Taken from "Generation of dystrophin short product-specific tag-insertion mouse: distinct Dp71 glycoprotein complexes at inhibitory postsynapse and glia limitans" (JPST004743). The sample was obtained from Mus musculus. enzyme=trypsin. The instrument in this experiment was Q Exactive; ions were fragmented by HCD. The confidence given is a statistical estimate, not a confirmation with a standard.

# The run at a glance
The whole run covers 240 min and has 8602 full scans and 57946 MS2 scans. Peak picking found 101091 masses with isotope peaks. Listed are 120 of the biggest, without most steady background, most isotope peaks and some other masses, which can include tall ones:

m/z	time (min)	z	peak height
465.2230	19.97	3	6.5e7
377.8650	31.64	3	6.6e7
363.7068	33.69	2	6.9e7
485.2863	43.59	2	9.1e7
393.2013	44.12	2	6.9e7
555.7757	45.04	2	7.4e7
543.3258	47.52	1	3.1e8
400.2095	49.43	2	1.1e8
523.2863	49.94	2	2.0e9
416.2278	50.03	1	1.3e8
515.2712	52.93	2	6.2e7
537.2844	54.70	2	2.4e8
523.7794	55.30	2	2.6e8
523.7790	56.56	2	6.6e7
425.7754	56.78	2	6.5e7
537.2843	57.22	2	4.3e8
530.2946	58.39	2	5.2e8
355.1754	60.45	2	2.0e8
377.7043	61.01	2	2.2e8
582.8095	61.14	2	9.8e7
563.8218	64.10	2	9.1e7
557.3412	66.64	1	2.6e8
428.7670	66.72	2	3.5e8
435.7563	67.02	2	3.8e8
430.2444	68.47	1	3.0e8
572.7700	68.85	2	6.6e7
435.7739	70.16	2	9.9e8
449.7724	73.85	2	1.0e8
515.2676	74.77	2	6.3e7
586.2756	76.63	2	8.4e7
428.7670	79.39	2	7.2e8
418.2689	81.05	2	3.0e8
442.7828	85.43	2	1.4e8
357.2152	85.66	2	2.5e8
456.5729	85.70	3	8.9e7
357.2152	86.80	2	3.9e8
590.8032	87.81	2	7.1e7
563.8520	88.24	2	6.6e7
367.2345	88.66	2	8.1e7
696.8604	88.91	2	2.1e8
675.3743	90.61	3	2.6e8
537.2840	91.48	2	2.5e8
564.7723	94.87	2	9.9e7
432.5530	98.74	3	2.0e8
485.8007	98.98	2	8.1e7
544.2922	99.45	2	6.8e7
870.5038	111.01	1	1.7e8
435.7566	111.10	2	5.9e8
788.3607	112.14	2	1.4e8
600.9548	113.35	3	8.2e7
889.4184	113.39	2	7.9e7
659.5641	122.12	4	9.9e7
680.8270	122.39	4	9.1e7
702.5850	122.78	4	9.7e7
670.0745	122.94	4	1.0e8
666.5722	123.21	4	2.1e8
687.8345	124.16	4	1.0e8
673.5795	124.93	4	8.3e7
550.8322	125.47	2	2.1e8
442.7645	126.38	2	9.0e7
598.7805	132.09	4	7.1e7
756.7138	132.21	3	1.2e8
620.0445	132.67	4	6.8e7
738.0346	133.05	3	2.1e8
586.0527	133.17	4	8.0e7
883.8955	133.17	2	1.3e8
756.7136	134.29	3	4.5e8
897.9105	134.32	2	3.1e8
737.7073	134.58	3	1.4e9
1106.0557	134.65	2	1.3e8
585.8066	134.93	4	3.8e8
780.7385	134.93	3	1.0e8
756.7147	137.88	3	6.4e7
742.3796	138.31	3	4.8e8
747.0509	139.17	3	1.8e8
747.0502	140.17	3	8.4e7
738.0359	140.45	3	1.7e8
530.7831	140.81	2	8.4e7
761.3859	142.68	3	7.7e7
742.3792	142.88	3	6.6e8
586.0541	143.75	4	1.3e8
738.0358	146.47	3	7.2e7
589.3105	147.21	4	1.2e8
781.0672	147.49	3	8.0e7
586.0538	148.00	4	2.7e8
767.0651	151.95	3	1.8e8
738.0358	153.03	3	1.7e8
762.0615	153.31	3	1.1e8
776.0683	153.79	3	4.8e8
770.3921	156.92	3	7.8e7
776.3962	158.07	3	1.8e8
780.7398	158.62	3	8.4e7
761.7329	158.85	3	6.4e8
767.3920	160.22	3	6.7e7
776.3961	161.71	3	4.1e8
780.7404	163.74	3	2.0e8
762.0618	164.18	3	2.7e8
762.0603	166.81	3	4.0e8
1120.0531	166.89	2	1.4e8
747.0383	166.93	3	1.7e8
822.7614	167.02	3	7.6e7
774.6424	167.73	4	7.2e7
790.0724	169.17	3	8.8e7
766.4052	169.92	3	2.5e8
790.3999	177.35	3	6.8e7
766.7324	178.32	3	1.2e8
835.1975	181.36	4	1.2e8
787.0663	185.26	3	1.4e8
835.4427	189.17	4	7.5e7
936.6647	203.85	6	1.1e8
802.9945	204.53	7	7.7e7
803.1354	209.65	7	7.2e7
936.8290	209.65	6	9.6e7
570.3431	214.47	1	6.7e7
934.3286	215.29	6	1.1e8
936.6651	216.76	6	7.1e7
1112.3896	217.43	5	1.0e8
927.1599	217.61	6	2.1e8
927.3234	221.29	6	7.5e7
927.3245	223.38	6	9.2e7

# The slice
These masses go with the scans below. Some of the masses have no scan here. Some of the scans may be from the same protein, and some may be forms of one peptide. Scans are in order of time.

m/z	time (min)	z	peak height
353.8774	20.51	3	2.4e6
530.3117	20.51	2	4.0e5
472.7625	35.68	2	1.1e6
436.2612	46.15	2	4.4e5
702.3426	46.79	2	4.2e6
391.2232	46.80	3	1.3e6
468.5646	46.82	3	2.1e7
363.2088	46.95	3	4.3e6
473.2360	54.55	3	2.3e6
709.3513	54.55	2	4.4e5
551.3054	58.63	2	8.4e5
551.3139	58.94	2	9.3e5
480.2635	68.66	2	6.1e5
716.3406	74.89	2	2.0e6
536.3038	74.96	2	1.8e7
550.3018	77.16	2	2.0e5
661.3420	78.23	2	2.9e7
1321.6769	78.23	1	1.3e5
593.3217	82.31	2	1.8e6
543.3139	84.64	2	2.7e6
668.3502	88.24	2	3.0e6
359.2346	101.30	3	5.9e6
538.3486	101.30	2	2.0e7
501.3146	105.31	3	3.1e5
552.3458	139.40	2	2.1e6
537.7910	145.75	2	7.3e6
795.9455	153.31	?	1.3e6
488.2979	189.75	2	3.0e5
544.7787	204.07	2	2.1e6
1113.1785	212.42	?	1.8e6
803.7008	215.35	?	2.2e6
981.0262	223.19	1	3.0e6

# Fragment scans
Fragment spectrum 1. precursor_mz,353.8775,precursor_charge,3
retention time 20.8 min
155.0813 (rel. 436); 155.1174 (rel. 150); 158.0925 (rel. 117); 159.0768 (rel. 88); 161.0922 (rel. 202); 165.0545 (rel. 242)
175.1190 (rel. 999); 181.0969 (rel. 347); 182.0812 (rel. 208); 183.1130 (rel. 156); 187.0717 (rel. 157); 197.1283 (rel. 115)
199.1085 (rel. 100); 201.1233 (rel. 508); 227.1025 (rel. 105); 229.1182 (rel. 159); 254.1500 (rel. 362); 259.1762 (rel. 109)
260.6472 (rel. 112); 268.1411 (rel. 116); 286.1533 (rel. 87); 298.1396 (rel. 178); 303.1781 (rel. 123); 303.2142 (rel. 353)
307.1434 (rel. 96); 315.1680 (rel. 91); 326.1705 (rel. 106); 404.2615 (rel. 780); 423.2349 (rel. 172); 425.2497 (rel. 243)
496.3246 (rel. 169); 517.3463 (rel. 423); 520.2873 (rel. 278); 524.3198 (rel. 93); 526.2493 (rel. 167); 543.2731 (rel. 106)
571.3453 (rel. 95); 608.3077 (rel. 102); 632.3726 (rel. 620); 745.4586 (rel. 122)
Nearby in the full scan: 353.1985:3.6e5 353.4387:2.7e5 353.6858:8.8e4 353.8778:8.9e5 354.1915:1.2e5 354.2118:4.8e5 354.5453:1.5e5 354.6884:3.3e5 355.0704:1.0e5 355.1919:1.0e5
Interpreted peaks:
y1 175.1190
y2 303.2142
y3 404.2615
y4 517.3463
y4^2 259.1762
y5 632.3726
y6 745.4586
b3 315.1680
b5 543.2731
y1-NH3 158.0925
b2-NH3 183.1130
b3-NH3 298.1396
b5-NH3 526.2493
int AD-CO 159.0768
int AD 187.0717
int DI-CO 201.1233
int DI 229.1182
Interpretation: KADIDLTKR
Certainty: 99%

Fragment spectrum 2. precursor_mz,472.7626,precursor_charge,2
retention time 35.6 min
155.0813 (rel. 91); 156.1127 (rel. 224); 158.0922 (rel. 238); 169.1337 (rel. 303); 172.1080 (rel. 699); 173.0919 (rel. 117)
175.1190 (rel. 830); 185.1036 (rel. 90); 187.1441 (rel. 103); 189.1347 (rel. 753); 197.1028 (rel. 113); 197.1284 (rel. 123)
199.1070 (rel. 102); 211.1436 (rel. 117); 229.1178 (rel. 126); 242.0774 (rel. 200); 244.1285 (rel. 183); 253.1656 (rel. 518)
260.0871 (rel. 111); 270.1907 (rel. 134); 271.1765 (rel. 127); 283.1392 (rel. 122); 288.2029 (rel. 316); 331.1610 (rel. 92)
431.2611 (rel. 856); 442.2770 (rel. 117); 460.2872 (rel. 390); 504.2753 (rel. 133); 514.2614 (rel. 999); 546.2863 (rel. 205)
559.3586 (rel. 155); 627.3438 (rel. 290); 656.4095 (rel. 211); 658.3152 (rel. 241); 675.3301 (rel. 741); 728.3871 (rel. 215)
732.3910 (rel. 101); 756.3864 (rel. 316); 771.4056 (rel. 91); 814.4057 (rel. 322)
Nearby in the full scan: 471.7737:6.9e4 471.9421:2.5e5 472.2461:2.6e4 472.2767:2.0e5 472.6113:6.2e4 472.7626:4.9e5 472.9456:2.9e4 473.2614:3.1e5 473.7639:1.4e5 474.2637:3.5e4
Interpreted peaks:
y1 189.1347
y3 431.2611
y4 546.2863
y5 675.3301
b2 270.1907
b4 514.2614
b5 627.3438
b6 756.3864
y1-NH3 172.1080
y6-NH3 814.4057
b2-NH3 253.1656
a6 728.3871
int DL 229.1178
Interpretation: LREDLER[Methyl]
Certainty: 85%

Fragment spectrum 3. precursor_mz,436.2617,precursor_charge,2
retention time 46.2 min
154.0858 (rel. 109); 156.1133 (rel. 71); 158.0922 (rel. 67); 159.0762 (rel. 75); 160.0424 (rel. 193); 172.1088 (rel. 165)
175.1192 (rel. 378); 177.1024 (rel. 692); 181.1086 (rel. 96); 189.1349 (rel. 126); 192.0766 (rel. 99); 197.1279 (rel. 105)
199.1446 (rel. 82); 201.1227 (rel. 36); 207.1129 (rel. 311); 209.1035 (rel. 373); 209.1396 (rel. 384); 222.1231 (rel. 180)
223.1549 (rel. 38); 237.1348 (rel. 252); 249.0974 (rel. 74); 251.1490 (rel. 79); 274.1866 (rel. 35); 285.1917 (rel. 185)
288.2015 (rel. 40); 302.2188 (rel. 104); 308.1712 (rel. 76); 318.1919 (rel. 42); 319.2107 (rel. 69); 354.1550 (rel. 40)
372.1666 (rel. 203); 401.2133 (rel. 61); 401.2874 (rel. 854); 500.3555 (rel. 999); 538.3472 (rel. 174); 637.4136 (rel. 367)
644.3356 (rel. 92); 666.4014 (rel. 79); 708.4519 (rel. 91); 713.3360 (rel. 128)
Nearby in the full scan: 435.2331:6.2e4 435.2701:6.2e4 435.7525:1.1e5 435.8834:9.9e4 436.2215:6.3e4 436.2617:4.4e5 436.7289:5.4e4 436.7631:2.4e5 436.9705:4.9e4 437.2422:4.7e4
Interpreted peaks:
y1 189.1349
y2 302.2188
y3 401.2874
y4 500.3555
y5 637.4136
y5^2 319.2107
y6 708.4519
b3 372.1666
y1-NH3 172.1088
y2-NH3 285.1917
b3-H2O 354.1550
a2 207.1129
int AH-CO 181.1086
int VV 199.1446
int AH 209.1035
int HV-CO 209.1396
int HV 237.1348
int AHV 308.1712
Interpretation: YAHVVLR[Methyl]
Certainty: 85%

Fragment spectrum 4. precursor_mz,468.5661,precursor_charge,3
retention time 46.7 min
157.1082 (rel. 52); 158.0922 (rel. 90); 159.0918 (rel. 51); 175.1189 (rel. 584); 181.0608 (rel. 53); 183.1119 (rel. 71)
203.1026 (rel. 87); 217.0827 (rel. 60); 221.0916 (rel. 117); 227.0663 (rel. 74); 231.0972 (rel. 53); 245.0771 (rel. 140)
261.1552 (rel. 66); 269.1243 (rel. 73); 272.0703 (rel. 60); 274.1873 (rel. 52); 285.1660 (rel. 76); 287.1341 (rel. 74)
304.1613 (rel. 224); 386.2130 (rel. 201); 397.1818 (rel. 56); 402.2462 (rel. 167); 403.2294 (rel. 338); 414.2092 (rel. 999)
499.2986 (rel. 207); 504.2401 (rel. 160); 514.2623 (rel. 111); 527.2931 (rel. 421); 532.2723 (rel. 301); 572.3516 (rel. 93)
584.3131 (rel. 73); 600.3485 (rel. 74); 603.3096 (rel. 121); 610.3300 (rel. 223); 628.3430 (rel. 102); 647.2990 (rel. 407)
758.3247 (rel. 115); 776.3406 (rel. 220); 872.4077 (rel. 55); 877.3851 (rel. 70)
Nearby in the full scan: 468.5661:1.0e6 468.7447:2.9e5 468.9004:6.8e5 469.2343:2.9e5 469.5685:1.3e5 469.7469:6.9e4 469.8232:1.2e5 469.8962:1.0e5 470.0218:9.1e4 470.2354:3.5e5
Interpreted peaks:
y1 175.1189
y2 304.1613
y3 403.2294
y4 532.2723
y5 647.2990
y6 776.3406
y7 877.3851
b3 285.1660
b4 414.2092
b5 527.2931
b6 628.3430
b8 872.4077
y1-H2O 157.1082
y1-NH3 158.0922
y2-NH3 287.1341
y4-H2O 514.2623
y6-H2O 758.3247
b4-NH3 397.1818
b6-H2O 610.3300
a4 386.2130
a5 499.2986
a6 600.3485
int TE-CO 203.1026
int ED-CO 217.0827
int ED-H2O 227.0663
int TE 231.0972
int ED 245.0771
Interpretation: RAGELTEDEVER
Certainty: 99%

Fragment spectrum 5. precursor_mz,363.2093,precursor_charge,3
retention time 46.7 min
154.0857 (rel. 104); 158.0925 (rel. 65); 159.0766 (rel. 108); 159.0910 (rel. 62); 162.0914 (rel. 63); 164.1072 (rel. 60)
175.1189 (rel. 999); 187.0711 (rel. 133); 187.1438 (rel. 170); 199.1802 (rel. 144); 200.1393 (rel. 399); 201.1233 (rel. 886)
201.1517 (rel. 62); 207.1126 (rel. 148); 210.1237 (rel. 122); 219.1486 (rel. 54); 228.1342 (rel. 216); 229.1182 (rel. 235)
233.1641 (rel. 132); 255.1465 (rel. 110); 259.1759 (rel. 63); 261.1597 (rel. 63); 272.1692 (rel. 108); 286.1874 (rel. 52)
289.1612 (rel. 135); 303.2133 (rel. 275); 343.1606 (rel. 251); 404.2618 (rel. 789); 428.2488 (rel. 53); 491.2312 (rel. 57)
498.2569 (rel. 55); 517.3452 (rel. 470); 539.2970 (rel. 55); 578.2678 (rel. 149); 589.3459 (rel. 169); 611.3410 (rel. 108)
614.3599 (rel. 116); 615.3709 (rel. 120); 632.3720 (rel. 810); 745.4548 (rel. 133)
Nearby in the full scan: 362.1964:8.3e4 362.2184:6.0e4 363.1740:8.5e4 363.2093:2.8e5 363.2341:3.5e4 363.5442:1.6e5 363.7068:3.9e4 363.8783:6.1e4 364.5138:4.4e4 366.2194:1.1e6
Against scan 1, the neutral mass is about 28.00 Da heavier. The peaks in common include that scan's y1, y2, y3, y4, y4^2, y5 and y6. Shifted by that mass: that scan's b3 to 343.1606.
Interpreted peaks:
y1 175.1189
y2 303.2133
y3 404.2618
y4 517.3452
y4^2 259.1759
y5 632.3720
y6 745.4548
b2 228.1342
b3 343.1606
y1-NH3 158.0925
y2-NH3 286.1874
y5-H2O 614.3599
b2-H2O 210.1237
a2 200.1393
int AD-CO 159.0766
int AD 187.0711
int DI-CO 201.1233
int DI 229.1182
Interpretation: [Formyl]-KADIDLTKR
Certainty: 75%
Not ruled out: K[Formyl]ADIDLTKR (10%)
Too few site-determining ions to place the modification firmly.

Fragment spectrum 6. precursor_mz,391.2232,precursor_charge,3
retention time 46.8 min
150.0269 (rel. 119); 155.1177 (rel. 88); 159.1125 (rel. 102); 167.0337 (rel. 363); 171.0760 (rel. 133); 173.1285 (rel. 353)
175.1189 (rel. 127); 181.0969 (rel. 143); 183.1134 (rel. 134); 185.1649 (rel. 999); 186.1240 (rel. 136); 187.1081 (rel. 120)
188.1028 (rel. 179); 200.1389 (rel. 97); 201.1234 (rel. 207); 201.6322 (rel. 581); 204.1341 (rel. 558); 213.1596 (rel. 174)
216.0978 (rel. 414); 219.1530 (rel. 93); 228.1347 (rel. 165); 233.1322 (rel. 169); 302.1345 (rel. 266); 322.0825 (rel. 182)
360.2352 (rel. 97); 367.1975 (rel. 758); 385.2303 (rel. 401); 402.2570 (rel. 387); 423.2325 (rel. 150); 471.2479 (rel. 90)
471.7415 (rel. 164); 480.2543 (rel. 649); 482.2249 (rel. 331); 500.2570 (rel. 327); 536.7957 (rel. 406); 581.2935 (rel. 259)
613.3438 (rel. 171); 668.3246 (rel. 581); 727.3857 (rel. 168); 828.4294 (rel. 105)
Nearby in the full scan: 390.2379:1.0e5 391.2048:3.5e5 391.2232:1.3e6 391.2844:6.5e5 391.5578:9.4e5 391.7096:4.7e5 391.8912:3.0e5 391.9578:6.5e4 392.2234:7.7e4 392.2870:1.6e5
Interpreted peaks:
y1 175.1189
y3 402.2570
y3^2 201.6322
y7^2 423.2325
y8^2 480.2543
y9^2 536.7957
b2 213.1596
y3-NH3 385.2303
y4-NH3 500.2570
y5-NH3 613.3438
y6-NH3 727.3857
y7-NH3 828.4294
y8-H2O^2 471.2479
y8-NH3^2 471.7415
a2 185.1649
int NT-CO 188.1028
int LN-CO 200.1389
int NT 216.0978
int LN 228.1347
Interpretation: VLNTNIDGR[Methyl]R
Certainty: 85%

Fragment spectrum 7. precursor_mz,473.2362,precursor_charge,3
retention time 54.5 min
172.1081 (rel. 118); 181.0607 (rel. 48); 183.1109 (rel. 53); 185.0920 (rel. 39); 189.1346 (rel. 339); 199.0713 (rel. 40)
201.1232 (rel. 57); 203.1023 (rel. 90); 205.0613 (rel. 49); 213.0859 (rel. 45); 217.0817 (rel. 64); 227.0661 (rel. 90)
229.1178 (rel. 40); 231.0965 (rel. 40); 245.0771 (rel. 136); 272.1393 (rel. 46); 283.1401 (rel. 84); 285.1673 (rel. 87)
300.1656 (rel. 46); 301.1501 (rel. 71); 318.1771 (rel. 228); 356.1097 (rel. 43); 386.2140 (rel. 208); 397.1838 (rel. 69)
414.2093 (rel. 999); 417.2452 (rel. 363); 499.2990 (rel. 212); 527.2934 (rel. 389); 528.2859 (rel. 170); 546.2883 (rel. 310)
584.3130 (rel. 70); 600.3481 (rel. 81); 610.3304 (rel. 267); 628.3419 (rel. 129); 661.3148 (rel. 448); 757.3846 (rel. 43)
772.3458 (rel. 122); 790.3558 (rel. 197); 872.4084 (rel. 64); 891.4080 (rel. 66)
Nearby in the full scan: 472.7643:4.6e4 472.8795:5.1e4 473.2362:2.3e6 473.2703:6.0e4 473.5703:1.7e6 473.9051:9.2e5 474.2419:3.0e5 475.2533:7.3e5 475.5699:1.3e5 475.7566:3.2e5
Against scan 4, this peptide measures about 14.01 Da heavier. Recurring here: scan 4's b3, b4, b5, b6 and b8. Shifted by that mass: that scan's y1 to 189.1346, y2 to 318.1771, y3 to 417.2452, y4 to 546.2883, y5 to 661.3148.
Interpreted peaks:
y1 189.1346
y2 318.1771
y3 417.2452
y4 546.2883
y5 661.3148
y6 790.3558
y7 891.4080
b3 285.1673
b4 414.2093
b5 527.2934
b6 628.3419
b7 757.3846
b8 872.4084
y1-NH3 172.1081
y2-H2O 300.1656
y2-NH3 301.1501
y6-H2O 772.3458
b4-NH3 397.1838
b6-H2O 610.3304
a4 386.2140
a5 499.2990
a6 600.3481
int EV-CO 201.1232
int TE-CO 203.1023
int TE-H2O 213.0859
int ED-CO 217.0817
int ED-H2O 227.0661
int EV 229.1178
int TE 231.0965
int ED 245.0771
Interpretation: RAGELTEDEVER[Methyl]
Certainty: 90%

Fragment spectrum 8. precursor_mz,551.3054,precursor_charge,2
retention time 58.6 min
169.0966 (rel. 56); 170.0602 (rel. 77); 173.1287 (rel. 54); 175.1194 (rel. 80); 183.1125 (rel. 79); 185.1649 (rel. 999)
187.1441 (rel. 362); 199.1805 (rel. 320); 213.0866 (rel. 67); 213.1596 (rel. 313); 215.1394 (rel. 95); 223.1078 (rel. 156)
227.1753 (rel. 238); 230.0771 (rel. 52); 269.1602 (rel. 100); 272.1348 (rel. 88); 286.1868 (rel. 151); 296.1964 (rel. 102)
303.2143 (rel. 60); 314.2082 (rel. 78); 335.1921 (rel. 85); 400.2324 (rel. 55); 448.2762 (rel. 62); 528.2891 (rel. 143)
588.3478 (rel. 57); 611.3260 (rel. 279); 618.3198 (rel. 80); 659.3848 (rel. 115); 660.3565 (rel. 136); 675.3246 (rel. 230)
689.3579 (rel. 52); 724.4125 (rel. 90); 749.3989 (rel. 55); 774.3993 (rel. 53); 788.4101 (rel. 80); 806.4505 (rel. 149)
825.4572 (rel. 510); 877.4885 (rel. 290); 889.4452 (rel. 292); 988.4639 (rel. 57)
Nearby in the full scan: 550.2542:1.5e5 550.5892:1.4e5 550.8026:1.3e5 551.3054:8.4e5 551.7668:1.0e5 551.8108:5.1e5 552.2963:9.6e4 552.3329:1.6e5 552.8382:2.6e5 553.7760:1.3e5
Interpreted peaks:
y2 286.1868
y3 400.2324
y4 528.2891
y5 675.3246
y6 788.4101
b2 213.1596
b3 314.2082
y2-NH3 269.1602
y5-CH4SO 611.3260
y6-CH4SO 724.4125
y7-CH4SO 825.4572
b3-H2O 296.1964
a2 185.1649
Interpretation: VITIM[Oxidation]QNPR[Methyl]
Certainty: 80%

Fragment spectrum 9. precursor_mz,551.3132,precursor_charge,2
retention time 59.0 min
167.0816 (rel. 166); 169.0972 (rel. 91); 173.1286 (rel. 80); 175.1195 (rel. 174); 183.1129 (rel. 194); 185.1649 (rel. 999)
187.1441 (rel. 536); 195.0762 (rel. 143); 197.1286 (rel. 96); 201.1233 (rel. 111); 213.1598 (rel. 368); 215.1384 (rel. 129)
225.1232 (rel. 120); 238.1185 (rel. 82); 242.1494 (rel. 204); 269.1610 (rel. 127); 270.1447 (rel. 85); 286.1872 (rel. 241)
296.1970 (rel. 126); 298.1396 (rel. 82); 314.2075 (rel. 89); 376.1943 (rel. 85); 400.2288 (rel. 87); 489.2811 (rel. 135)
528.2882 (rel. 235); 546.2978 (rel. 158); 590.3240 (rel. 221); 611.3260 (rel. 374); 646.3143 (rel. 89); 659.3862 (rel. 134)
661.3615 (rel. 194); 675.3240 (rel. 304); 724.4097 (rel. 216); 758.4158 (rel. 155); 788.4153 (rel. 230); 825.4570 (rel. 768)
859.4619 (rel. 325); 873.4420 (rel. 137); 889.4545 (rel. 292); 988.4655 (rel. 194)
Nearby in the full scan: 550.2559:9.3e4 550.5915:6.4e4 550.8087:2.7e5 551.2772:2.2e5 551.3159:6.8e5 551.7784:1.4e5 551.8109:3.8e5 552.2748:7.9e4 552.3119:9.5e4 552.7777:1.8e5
Interpreted peaks:
y2 286.1872
y3 400.2288
y4 528.2882
y5 675.3240
y6 788.4153
y7 889.4545
b2 213.1598
b3 314.2075
y2-NH3 269.1610
y5-CH4SO 611.3260
y6-CH4SO 724.4097
y7-CH4SO 825.4570
b3-H2O 296.1970
a2 185.1649
Interpretation: VITIM[Oxidation]QNPR[Methyl]
Certainty: 85%

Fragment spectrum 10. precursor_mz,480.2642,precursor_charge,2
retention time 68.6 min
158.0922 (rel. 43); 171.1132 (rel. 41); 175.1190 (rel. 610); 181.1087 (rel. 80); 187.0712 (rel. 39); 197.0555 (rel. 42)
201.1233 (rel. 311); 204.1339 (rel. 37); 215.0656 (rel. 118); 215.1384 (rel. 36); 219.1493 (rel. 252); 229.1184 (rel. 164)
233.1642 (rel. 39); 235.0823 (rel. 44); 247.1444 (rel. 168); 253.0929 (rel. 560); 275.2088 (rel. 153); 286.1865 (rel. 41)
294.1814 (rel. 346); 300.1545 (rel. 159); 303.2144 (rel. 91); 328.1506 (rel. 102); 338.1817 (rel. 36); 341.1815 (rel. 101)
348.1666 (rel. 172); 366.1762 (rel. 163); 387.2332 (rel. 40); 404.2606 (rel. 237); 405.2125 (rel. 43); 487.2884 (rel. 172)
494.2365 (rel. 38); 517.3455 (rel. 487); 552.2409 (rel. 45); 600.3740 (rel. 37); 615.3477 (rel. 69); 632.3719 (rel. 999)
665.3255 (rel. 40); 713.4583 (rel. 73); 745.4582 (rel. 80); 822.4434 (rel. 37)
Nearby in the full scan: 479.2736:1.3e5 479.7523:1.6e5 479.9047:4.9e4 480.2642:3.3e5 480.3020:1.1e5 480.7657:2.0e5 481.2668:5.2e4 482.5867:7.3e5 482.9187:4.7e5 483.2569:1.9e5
Relative to scan 1, this peptide measures about 100.10 Da lighter. Shared peaks include that scan's y1, y2, y3, y4, y5 and y6. Moved by the same mass: scan 1's b3 to 215.0656 (b2 here).
Interpreted peaks:
y1 175.1190
y2 303.2144
y3 404.2606
y4 517.3455
y5 632.3719
y6 745.4582
b2 215.0656
b3 328.1506
y1-NH3 158.0922
y2-NH3 286.1865
y3-NH3 387.2332
y5-NH3 615.3477
b2-H2O 197.0555
a2 187.0712
a3 300.1545
int DI-CO 201.1233
int LT 215.1384
int DI 229.1184
Interpretation: [Formyl]-ADIDLTKR
Certainty: 90%

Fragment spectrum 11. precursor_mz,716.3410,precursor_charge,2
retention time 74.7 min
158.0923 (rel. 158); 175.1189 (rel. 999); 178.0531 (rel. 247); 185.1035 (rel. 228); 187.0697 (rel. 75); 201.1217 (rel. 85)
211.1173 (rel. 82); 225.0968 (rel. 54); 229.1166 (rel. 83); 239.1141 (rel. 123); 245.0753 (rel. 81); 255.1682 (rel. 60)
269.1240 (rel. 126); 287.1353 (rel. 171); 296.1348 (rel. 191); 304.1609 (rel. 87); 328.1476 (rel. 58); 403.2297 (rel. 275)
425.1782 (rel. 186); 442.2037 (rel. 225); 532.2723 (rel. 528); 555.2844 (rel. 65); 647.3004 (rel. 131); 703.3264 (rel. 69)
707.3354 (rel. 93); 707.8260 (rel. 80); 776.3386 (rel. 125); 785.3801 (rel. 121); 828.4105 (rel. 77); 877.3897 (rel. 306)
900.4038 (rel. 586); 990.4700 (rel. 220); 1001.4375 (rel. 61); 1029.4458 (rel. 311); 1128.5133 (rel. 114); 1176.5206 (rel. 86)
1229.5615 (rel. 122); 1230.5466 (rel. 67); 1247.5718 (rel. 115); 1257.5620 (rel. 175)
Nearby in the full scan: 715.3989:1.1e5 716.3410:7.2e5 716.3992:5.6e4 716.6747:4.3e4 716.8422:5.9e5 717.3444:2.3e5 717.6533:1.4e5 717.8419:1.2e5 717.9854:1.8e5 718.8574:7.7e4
Compared with scan 4, this peptide measures about 27.99 Da heavier. Recurring here: that scan's y1, y2, y3, y4, y5, y6 and y7. Moved by the same mass: that scan's b4 to 442.2037, b5 to 555.2844, b8 to 900.4038.
Interpreted peaks:
y1 175.1189
y2 304.1609
y3 403.2297
y4 532.2723
y5 647.3004
y6 776.3386
y7 877.3897
y8 990.4700
y11 1247.5718
b1 185.1035
b4 442.2037
b5 555.2844
b7 785.3801
b8 900.4038
b9 1029.4458
b10 1128.5133
b11 1257.5620
y1-NH3 158.0923
y2-NH3 287.1353
y11-H2O 1229.5615
y11-NH3 1230.5466
b2-NH3 239.1141
b3-NH3 296.1348
b4-NH3 425.1782
p-H2O^2 707.3354
p-NH3^2 707.8260
int GE 187.0697
int EV-CO 201.1217
int EV 229.1166
int ED 245.0753
Interpretation: [Formyl]-RAGELTEDEVER
Certainty: 90%

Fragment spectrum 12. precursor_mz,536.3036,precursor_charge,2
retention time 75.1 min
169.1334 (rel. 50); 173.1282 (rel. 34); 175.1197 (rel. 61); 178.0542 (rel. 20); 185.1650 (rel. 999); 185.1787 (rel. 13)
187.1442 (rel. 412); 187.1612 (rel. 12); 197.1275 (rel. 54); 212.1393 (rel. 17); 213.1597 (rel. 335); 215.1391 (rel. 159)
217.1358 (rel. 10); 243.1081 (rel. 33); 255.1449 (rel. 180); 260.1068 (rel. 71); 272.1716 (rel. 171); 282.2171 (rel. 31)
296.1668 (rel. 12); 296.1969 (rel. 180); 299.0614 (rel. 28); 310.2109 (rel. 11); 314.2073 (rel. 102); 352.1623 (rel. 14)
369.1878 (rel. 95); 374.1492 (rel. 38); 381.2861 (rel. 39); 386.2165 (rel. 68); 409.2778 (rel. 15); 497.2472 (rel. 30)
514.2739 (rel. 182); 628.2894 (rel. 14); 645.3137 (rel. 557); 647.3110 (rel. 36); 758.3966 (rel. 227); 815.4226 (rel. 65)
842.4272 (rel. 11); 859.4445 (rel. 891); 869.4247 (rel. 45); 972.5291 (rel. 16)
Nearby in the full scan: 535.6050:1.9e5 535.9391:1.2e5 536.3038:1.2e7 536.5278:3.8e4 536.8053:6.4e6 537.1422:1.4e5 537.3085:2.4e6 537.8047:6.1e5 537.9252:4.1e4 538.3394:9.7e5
Against scan 9, the neutral mass is about 30.02 Da lighter. Shared peaks include scan 9's b2 and b3. Shifted by that mass: that scan's y5 to 645.3137, y6 to 758.3966, y7 to 859.4445.
Interpreted peaks:
y1 175.1197
y2 272.1716
y3 386.2165
y4 514.2739
y5 645.3137
y6 758.3966
y7 859.4445
y8 972.5291
b2 213.1597
b3 314.2073
y2-NH3 255.1449
y3-NH3 369.1878
y4-NH3 497.2472
y5-NH3 628.2894
b3-H2O 296.1969
b4-H2O 409.2778
a2 185.1650
int IT-CO 187.1442
int IT-H2O 197.1275
int IT 215.1391
int QN 243.1081
int MQ 260.1068
int MQN 374.1492
Interpretation: VITIMQNPR
Certainty: 99%

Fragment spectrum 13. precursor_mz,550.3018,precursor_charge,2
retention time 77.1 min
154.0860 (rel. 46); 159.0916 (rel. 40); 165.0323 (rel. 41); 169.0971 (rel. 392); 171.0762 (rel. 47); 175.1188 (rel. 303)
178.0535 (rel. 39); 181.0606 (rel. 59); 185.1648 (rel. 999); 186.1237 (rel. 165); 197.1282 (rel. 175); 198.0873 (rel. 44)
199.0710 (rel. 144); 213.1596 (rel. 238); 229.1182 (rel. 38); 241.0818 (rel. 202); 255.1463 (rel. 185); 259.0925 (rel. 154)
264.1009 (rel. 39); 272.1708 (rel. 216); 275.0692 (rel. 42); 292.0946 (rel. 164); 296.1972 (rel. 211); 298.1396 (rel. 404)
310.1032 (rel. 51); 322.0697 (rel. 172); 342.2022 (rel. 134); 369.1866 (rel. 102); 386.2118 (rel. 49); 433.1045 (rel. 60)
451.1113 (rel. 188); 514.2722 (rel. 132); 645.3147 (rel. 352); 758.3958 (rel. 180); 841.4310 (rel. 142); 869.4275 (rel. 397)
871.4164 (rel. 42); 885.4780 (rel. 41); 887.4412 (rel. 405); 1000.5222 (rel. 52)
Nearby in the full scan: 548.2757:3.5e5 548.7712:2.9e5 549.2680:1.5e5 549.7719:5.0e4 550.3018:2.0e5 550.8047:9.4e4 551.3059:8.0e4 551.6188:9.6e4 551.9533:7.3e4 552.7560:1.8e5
Relative to scan 12, the neutral mass is about 28.00 Da heavier. Recurring here: that scan's b2, y1, y2, y3, y4, y5 and y6. Moved by the same mass: scan 12's b3 to 342.2022, y7 to 887.4412, y8 to 1000.5222.
Interpreted peaks:
y1 175.1188
y2 272.1708
y3 386.2118
y4 514.2722
y5 645.3147
y6 758.3958
y7 887.4412
y8 1000.5222
b2 213.1596
b3 342.2022
y2-NH3 255.1463
y3-NH3 369.1866
y7-H2O 869.4275
a2 185.1648
Interpretation: VIT[Formyl]IMQNPR
Certainty: 90%

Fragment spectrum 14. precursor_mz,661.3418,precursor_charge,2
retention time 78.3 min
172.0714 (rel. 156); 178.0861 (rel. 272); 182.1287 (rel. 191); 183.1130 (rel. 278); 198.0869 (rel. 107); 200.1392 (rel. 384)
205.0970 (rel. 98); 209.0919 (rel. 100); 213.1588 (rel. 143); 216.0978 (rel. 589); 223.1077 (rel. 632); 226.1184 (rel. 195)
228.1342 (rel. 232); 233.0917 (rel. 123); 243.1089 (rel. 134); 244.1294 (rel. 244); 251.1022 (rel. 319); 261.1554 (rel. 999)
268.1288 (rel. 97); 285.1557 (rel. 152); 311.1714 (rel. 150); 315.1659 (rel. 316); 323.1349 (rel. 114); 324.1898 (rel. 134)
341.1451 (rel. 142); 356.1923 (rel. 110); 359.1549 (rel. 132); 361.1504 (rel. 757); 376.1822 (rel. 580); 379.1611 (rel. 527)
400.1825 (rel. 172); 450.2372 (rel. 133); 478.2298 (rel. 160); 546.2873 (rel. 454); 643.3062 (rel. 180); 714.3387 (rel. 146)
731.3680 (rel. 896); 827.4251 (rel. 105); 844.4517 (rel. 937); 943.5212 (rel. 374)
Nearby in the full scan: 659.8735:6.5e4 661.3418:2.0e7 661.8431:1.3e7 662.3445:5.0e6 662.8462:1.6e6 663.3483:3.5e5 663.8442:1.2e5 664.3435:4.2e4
Interpreted peaks:
y2 261.1554
y3 376.1822
y5 546.2873
y7 731.3680
y8 844.4517
y9 943.5212
b2 251.1022
b3 379.1611
b4 478.2298
y2-NH3 244.1294
y3-NH3 359.1549
y6-NH3 643.3062
y7-NH3 714.3387
y8-NH3 827.4251
b2-H2O 233.0917
b3-H2O 361.1504
a2 223.1077
a4 450.2372
int NG 172.0714
int SQ-H2O 198.0869
int QV-CO 200.1392
int VL 213.1588
int SQ 216.0978
int QV 228.1342
int ANG 243.1089
int NGL 285.1557
int SQV 315.1659
int LANG 356.1923
int NGLD 400.1825
Interpretation: YSQVLANGLDNK
Certainty: 99%

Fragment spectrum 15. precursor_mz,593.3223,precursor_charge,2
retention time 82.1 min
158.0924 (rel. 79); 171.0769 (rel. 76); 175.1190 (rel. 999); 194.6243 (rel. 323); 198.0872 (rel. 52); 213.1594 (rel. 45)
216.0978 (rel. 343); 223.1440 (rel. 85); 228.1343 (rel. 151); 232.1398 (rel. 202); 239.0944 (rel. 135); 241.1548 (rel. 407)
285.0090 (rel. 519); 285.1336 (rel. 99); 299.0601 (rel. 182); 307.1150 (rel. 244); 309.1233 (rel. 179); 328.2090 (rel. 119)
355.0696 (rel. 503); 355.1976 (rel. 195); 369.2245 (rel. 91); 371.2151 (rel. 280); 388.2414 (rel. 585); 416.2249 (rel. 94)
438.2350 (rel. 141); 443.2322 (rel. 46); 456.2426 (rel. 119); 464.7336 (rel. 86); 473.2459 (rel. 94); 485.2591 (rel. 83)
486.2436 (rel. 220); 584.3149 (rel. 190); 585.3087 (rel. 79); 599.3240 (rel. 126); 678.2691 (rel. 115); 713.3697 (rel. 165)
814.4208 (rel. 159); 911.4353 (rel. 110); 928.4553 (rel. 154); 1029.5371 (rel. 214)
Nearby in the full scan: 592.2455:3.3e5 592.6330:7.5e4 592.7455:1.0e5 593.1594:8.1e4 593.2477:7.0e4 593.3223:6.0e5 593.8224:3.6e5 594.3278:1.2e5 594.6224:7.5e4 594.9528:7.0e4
Interpreted peaks:
y1 175.1190
y3 388.2414
y7^2 416.2249
y8^2 473.2459
b2 241.1548
b3 355.1976
b4 456.2426
y1-NH3 158.0924
y3-NH3 371.2151
y4-H2O 485.2591
y4-NH3 486.2436
y5-NH3 599.3240
y6-NH3 713.3697
y7-NH3 814.4208
y8-NH3 928.4553
y8-NH3^2 464.7336
b2-H2O 223.1440
b4-H2O 438.2350
a2 213.1594
p-H2O^2 584.3149
int NT-H2O 198.0872
int NT 216.0978
int LN 228.1343
Interpretation: [Formyl]-VLNTNIDGRR
Certainty: 90%

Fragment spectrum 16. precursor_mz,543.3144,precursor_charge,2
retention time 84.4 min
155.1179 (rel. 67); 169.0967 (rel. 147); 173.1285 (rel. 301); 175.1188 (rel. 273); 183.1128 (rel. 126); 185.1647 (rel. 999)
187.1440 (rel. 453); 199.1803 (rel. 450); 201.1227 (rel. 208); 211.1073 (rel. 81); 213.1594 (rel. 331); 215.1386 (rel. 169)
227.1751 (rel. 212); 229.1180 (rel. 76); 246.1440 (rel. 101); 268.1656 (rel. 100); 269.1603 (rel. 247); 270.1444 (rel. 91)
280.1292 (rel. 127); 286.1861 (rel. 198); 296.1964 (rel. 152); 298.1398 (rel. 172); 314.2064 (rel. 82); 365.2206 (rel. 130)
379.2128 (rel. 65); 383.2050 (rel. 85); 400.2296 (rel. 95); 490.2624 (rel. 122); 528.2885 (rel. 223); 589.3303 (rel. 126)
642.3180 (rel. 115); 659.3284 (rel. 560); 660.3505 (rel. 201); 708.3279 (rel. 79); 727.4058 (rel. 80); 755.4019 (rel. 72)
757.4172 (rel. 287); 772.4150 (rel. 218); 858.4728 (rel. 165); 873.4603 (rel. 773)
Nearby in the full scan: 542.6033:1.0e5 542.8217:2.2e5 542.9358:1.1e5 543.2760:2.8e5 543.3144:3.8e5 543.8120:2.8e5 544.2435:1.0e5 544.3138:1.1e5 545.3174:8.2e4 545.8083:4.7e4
Relative to scan 12, this peptide measures about 14.02 Da heavier. Recurring here: scan 12's b2 and b3. Shifted by that mass: scan 12's y2 to 286.1861, y3 to 400.2296, y4 to 528.2885, y5 to 659.3284, y6 to 772.4150.
Interpreted peaks:
y2 286.1861
y3 400.2296
y4 528.2885
y5 659.3284
y6 772.4150
y7 873.4603
b2 213.1594
b3 314.2064
y2-NH3 269.1603
y3-NH3 383.2050
b3-H2O 296.1964
a2 185.1647
int IT-CO 187.1440
int IT 215.1386
Interpretation: VITIMQNPR[Methyl]
Certainty: 85%

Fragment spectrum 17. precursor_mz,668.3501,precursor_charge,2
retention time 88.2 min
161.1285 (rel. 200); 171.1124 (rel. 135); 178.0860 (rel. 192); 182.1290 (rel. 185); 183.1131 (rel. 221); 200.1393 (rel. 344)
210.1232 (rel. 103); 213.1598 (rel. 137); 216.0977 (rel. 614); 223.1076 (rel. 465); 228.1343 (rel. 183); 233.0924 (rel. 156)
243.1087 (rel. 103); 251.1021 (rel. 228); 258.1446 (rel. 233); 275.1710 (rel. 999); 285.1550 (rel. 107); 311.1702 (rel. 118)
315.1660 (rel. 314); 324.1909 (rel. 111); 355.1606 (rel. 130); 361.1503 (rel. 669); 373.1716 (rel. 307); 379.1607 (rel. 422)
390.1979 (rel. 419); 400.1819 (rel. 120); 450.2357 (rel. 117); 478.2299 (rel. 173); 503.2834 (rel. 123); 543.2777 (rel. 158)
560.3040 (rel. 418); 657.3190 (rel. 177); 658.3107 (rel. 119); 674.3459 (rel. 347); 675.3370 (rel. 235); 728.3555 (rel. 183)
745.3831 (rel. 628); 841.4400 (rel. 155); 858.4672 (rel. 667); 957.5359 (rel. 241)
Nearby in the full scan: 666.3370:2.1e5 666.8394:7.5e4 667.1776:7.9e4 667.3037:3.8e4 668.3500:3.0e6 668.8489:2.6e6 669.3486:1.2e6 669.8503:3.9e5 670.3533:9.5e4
Interpreted peaks: none made
Interpretation: unknown

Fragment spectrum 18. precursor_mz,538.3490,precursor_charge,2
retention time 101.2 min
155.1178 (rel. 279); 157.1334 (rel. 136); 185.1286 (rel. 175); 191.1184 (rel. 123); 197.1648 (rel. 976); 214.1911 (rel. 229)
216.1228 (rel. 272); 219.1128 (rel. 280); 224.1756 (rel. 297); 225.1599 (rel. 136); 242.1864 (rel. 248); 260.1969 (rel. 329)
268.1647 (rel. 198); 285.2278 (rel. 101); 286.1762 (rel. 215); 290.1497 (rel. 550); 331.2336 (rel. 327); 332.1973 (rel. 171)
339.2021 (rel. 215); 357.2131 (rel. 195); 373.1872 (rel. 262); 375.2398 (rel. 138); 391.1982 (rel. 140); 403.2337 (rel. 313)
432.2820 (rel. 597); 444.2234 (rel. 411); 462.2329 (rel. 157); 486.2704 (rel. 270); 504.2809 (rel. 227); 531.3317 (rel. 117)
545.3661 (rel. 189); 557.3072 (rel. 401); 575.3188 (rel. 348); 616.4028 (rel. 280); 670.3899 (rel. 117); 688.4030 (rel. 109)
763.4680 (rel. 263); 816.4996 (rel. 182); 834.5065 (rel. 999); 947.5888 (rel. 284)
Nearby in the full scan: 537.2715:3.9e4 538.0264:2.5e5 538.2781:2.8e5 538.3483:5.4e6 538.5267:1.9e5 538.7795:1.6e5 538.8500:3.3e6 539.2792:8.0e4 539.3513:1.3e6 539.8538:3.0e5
Interpreted peaks:
y2 260.1969
y3 331.2336
y4 432.2820
y5 545.3661
y6 616.4028
y7 763.4680
y8 834.5065
y9 947.5888
b2 242.1864
b5 531.3317
b8 816.4996
b2-H2O 224.1756
b2-NH3 225.1599
a2 214.1911
a3 285.2278
int IA-CO 157.1334
int IA 185.1286
int AF-CO 191.1184
int AF 219.1128
int AIT-H2O 268.1647
int AIT 286.1762
int AFA 290.1497
int IAF 332.1973
int AITA 357.2131
int IAFA 403.2337
Interpretation: KIAFAITAIK
Certainty: 99%

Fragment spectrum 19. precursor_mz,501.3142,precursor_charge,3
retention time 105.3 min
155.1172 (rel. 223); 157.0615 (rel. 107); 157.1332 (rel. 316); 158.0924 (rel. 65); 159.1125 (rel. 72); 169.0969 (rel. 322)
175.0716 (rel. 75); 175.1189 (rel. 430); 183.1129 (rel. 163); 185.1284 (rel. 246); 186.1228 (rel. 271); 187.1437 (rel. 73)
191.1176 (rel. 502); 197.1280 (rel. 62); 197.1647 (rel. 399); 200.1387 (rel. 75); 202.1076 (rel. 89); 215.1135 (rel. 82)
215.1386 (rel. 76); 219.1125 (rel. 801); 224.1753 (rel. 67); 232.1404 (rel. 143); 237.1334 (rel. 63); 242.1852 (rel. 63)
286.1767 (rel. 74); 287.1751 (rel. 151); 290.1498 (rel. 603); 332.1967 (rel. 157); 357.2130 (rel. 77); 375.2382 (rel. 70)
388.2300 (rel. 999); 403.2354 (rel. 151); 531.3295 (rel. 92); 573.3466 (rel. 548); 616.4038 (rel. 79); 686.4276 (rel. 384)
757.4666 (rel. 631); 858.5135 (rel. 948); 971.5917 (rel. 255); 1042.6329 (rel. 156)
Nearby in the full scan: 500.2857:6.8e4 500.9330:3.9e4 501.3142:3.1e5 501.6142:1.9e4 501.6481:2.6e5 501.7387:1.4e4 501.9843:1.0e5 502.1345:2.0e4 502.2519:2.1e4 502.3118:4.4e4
Against scan 18, this peptide measures about 426.24 Da heavier. The peaks in common include that scan's b2 and b5. Shifted by that mass: scan 18's y2 to 686.4276 (y6 here), y3 to 757.4666 (y7 here), y4 to 858.5135 (y8 here), y5 to 971.5917 (y9 here), y6 to 1042.6329 (y10 here).
Interpreted peaks:
y1 175.1189
y2 232.1404
y4 388.2300
y5 573.3466
y5^2 287.1751
y6 686.4276
y7 757.4666
y8 858.5135
y9 971.5917
y10 1042.6329
b2 242.1852
b5 531.3295
y1-NH3 158.0924
y2-NH3 215.1135
b2-H2O 224.1753
int IA-CO 157.1332
int IA 185.1284
int IT-CO 187.1437
int AF-CO 191.1176
int IT-H2O 197.1280
int IT 215.1386
int AF 219.1125
int AIT 286.1767
int AFA 290.1498
int IAF 332.1967
int AITA 357.2130
int IAFA 403.2354
Interpretation: KIAFAITAIK[Carbamidomethyl]GVGR
Certainty: 75%

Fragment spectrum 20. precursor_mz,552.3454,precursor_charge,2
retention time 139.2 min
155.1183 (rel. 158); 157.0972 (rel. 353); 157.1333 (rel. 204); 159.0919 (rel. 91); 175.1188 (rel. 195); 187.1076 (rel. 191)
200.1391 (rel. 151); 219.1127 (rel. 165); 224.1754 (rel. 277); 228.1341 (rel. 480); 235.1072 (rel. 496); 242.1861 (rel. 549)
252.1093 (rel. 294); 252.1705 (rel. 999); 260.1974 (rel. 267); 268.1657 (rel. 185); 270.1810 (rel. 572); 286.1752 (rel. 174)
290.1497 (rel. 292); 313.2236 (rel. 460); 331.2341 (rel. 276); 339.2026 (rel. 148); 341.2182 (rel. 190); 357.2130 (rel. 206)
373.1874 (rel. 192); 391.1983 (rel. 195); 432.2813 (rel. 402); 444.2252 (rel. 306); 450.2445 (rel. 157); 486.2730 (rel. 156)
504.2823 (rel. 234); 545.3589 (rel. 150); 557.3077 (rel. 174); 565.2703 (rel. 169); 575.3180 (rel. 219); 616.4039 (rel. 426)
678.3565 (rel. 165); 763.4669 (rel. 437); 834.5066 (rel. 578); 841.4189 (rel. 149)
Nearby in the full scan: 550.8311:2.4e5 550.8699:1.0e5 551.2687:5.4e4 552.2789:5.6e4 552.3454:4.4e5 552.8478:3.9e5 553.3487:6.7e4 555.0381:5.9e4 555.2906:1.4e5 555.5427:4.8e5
Against scan 18, this peptide measures about 27.99 Da heavier. Shared peaks include scan 18's y2, y3, y4, y6, y7 and y8. Shifted by that mass: that scan's b2 to 270.1810.
Interpreted peaks:
y2 260.1974
y3 331.2341
y4 432.2813
y6 616.4039
y7 763.4669
y8 834.5066
b1 157.0972
b2 270.1810
b3 341.2182
b2-H2O 252.1705
a2 242.1861
a3 313.2236
int AF 219.1127
int AIT-H2O 268.1657
int AIT 286.1752
int AFA 290.1497
int AITA 357.2130
Interpretation: [Formyl]-KIAFAITAIK
Certainty: 85%
Not ruled out: K[Formyl]IAFAITAIK (5%)
Too few site-determining ions to place the modification firmly.

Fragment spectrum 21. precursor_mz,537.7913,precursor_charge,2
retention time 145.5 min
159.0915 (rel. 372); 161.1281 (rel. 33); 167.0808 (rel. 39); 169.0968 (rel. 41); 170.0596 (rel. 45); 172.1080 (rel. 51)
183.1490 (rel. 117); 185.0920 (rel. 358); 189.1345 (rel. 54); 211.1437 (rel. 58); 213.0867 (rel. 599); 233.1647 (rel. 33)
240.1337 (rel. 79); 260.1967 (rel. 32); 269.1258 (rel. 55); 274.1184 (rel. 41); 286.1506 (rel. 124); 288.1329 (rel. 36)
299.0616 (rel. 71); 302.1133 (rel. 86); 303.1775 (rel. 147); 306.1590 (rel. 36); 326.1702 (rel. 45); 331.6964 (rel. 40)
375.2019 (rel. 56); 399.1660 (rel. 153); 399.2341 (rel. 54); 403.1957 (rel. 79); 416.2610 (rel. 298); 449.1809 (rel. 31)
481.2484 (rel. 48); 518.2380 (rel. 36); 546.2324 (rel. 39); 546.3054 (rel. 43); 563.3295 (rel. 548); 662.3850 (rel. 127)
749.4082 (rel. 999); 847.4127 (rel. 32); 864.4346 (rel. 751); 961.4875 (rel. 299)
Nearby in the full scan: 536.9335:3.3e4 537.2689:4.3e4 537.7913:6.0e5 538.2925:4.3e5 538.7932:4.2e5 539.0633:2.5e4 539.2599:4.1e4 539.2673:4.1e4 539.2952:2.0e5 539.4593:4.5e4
Interpreted peaks:
y1 189.1345
y2 303.1775
y3 416.2610
y4 563.3295
y5 749.4082
y6 864.4346
y7 961.4875
y7^2 481.2484
b2 211.1437
b3 326.1702
y1-NH3 172.1080
y2-NH3 286.1506
y3-NH3 399.2341
y4-NH3 546.3054
y6-NH3 847.4127
a2 183.1490
int PD-CO 185.0920
int PD 213.0867
int DW-CO 274.1184
int DW 302.1133
int FLN 375.2019
int PDW 399.1660
int DWF 449.1809
int PDWF 546.2324
imm(W) 159.0915
Interpretation: IPDWFLNR[Methyl]
Certainty: 90%

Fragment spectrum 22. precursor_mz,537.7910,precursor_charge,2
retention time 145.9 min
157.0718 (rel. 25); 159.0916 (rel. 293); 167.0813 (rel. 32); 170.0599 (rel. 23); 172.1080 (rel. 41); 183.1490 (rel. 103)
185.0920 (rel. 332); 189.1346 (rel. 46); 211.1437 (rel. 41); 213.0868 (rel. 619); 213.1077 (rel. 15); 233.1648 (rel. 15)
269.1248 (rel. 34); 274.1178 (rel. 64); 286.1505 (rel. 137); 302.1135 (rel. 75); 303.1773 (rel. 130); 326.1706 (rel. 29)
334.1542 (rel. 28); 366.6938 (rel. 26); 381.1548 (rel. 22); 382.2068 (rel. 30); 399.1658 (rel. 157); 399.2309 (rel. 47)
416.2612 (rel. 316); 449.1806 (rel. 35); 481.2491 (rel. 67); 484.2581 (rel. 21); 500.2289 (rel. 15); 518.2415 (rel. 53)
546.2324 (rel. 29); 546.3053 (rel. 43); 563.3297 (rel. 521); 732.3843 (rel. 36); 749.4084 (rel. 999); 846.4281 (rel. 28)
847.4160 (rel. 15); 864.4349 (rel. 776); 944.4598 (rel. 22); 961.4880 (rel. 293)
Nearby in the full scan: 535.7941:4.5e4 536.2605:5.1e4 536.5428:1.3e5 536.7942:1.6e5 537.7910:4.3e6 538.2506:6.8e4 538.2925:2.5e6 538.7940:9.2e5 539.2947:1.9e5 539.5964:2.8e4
Same precursor as scan 21 and at about the same time. Shared peaks include that scan's y1, y2, y3, y4, y5, y6, y7 and y7^2.
Interpreted peaks:
y1 189.1346
y2 303.1773
y3 416.2612
y4 563.3297
y5 749.4084
y6 864.4349
y7 961.4880
y7^2 481.2491
b2 211.1437
b3 326.1706
y1-NH3 172.1080
y2-NH3 286.1505
y3-NH3 399.2309
y4-NH3 546.3053
y5-NH3 732.3843
y5-NH3^2 366.6938
y6-H2O 846.4281
y6-NH3 847.4160
y7-NH3 944.4598
a2 183.1490
int PD-CO 185.0920
int PD 213.0868
int DW-CO 274.1178
int DW 302.1135
int WF 334.1542
int PDW 399.1658
int DWF 449.1806
int PDWF 546.2324
imm(W) 159.0916
Interpretation: IPDWFLNR[Methyl]
Certainty: 90%

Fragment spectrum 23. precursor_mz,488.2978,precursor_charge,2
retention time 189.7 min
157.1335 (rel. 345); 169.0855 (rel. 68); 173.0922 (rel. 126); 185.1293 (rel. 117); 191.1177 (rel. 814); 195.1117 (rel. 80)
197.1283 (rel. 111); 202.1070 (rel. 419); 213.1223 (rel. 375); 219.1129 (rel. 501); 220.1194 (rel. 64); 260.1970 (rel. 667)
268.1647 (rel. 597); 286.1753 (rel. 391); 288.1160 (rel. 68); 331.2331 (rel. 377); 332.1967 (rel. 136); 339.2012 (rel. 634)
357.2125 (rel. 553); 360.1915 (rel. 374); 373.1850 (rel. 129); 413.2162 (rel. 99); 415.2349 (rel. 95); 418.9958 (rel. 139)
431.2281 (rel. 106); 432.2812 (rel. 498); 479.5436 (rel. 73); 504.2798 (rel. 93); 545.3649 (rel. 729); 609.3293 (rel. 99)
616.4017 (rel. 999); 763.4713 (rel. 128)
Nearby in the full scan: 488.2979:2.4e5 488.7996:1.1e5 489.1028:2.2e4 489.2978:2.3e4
Relative to scan 20, this peptide measures about 128.10 Da lighter. Recurring here: that scan's y2, y3, y4, y6 and y7. Shifted by that mass: that scan's b3 to 213.1223 (b2 here).
Interpreted peaks:
y2 260.1970
y3 331.2331
y4 432.2812
y5 545.3649
y6 616.4017
y7 763.4713
b2 213.1223
b3 360.1915
b4 431.2281
b2-H2O 195.1117
b4-H2O 413.2162
a2 185.1293
a3 332.1967
int TA 173.0922
int AF-CO 191.1177
int AF 219.1129
int AIT-H2O 268.1647
int AIT 286.1753
int AITA 357.2125
Interpretation: [Formyl]-IAFAITAIK
Certainty: 90%

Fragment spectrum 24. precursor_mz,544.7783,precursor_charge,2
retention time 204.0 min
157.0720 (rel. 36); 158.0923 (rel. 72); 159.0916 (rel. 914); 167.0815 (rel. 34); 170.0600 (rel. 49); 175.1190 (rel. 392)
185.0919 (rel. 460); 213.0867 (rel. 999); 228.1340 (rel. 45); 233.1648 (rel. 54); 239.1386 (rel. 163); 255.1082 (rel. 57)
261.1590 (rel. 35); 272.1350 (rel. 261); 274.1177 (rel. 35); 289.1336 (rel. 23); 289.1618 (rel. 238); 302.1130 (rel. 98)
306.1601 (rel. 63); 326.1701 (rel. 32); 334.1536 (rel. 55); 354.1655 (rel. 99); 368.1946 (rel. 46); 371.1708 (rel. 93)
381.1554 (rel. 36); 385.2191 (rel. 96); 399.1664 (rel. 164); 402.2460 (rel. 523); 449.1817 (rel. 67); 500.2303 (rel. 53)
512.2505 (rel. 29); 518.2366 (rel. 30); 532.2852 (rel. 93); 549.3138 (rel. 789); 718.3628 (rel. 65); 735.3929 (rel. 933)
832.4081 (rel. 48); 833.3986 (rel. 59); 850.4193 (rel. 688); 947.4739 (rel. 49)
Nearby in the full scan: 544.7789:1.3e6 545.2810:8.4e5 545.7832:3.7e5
Interpreted peaks:
y1 175.1190
y2 289.1618
y3 402.2460
y4 549.3138
y5 735.3929
y6 850.4193
y7 947.4739
b2 239.1386
b3 354.1655
y1-NH3 158.0923
y2-NH3 272.1350
y3-NH3 385.2191
y4-NH3 532.2852
y5-NH3 718.3628
y6-H2O 832.4081
y6-NH3 833.3986
a3 326.1701
int PD-CO 185.0919
int PD 213.0867
int LN 228.1340
int FL-CO 233.1648
int FL 261.1590
int DW-CO 274.1177
int DW 302.1130
int WF-CO 306.1601
int WF 334.1536
int PDW 399.1664
int DWF 449.1817
imm(W) 159.0916
Interpretation: [Formyl]-IPDWFLNR
Certainty: 85%

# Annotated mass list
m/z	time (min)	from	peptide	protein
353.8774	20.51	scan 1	KADIDLTKR	Rps18
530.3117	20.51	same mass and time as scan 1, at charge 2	KADIDLTKR	Rps18
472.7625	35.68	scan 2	LREDLER[Methyl]	Rps18
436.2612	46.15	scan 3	YAHVVLR[Methyl]	Rps18
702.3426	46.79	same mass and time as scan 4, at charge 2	RAGELTEDEVER	Rps18
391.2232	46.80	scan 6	VLNTNIDGR[Methyl]R	Rps18
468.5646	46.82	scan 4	RAGELTEDEVER	Rps18
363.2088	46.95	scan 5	[Formyl]-KADIDLTKR (site uncertain)	Rps18
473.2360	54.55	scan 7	RAGELTEDEVER[Methyl]	Rps18
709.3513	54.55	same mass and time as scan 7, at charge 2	RAGELTEDEVER[Methyl]	Rps18
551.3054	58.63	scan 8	VITIM[Oxidation]QNPR[Methyl] (uncertain)	Rps18, if the peptide is right
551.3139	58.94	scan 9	VITIM[Oxidation]QNPR[Methyl]	Rps18
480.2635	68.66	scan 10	[Formyl]-ADIDLTKR	Rps18 (or a close relative)
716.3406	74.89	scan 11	[Formyl]-RAGELTEDEVER	Rps18
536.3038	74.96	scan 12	VITIMQNPR	Rps18
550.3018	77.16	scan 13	VIT[Formyl]IMQNPR	Rps18
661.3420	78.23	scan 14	YSQVLANGLDNK	Rps18
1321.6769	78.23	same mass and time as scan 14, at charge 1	YSQVLANGLDNK	Rps18
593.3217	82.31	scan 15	[Formyl]-VLNTNIDGRR	Rps18
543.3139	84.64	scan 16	VITIMQNPR[Methyl]	Rps18
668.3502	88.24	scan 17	unlabelled	-
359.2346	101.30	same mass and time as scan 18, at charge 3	KIAFAITAIK	Rps18
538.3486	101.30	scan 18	KIAFAITAIK	Rps18
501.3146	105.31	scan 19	KIAFAITAIK[Carbamidomethyl]GVGR (uncertain)	Rps18, if the peptide is right
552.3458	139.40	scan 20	[Formyl]-KIAFAITAIK (site uncertain)	Rps18
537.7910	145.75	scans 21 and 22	IPDWFLNR[Methyl]	Rps18
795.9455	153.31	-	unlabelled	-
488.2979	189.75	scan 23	[Formyl]-IAFAITAIK	Rps18
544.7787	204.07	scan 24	[Formyl]-IPDWFLNR	Rps18
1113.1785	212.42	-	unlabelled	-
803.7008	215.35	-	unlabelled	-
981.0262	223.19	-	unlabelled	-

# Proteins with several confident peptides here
- Scans 1, 2, 3, 4, 5, 6, 7, 9, 10, 11, 12, 13, 14, 15, 16, 18, 20, 21, 22, 23 and 24: 11 peptides of Small ribosomal subunit protein uS13 (Rps18, P62270). These scans cover residues 15-34, 40-75, 79-86 and 95-113 of its 152 residues. 1 of the peptides could also come from a close relative. Scans 8 and 19 may belong here too.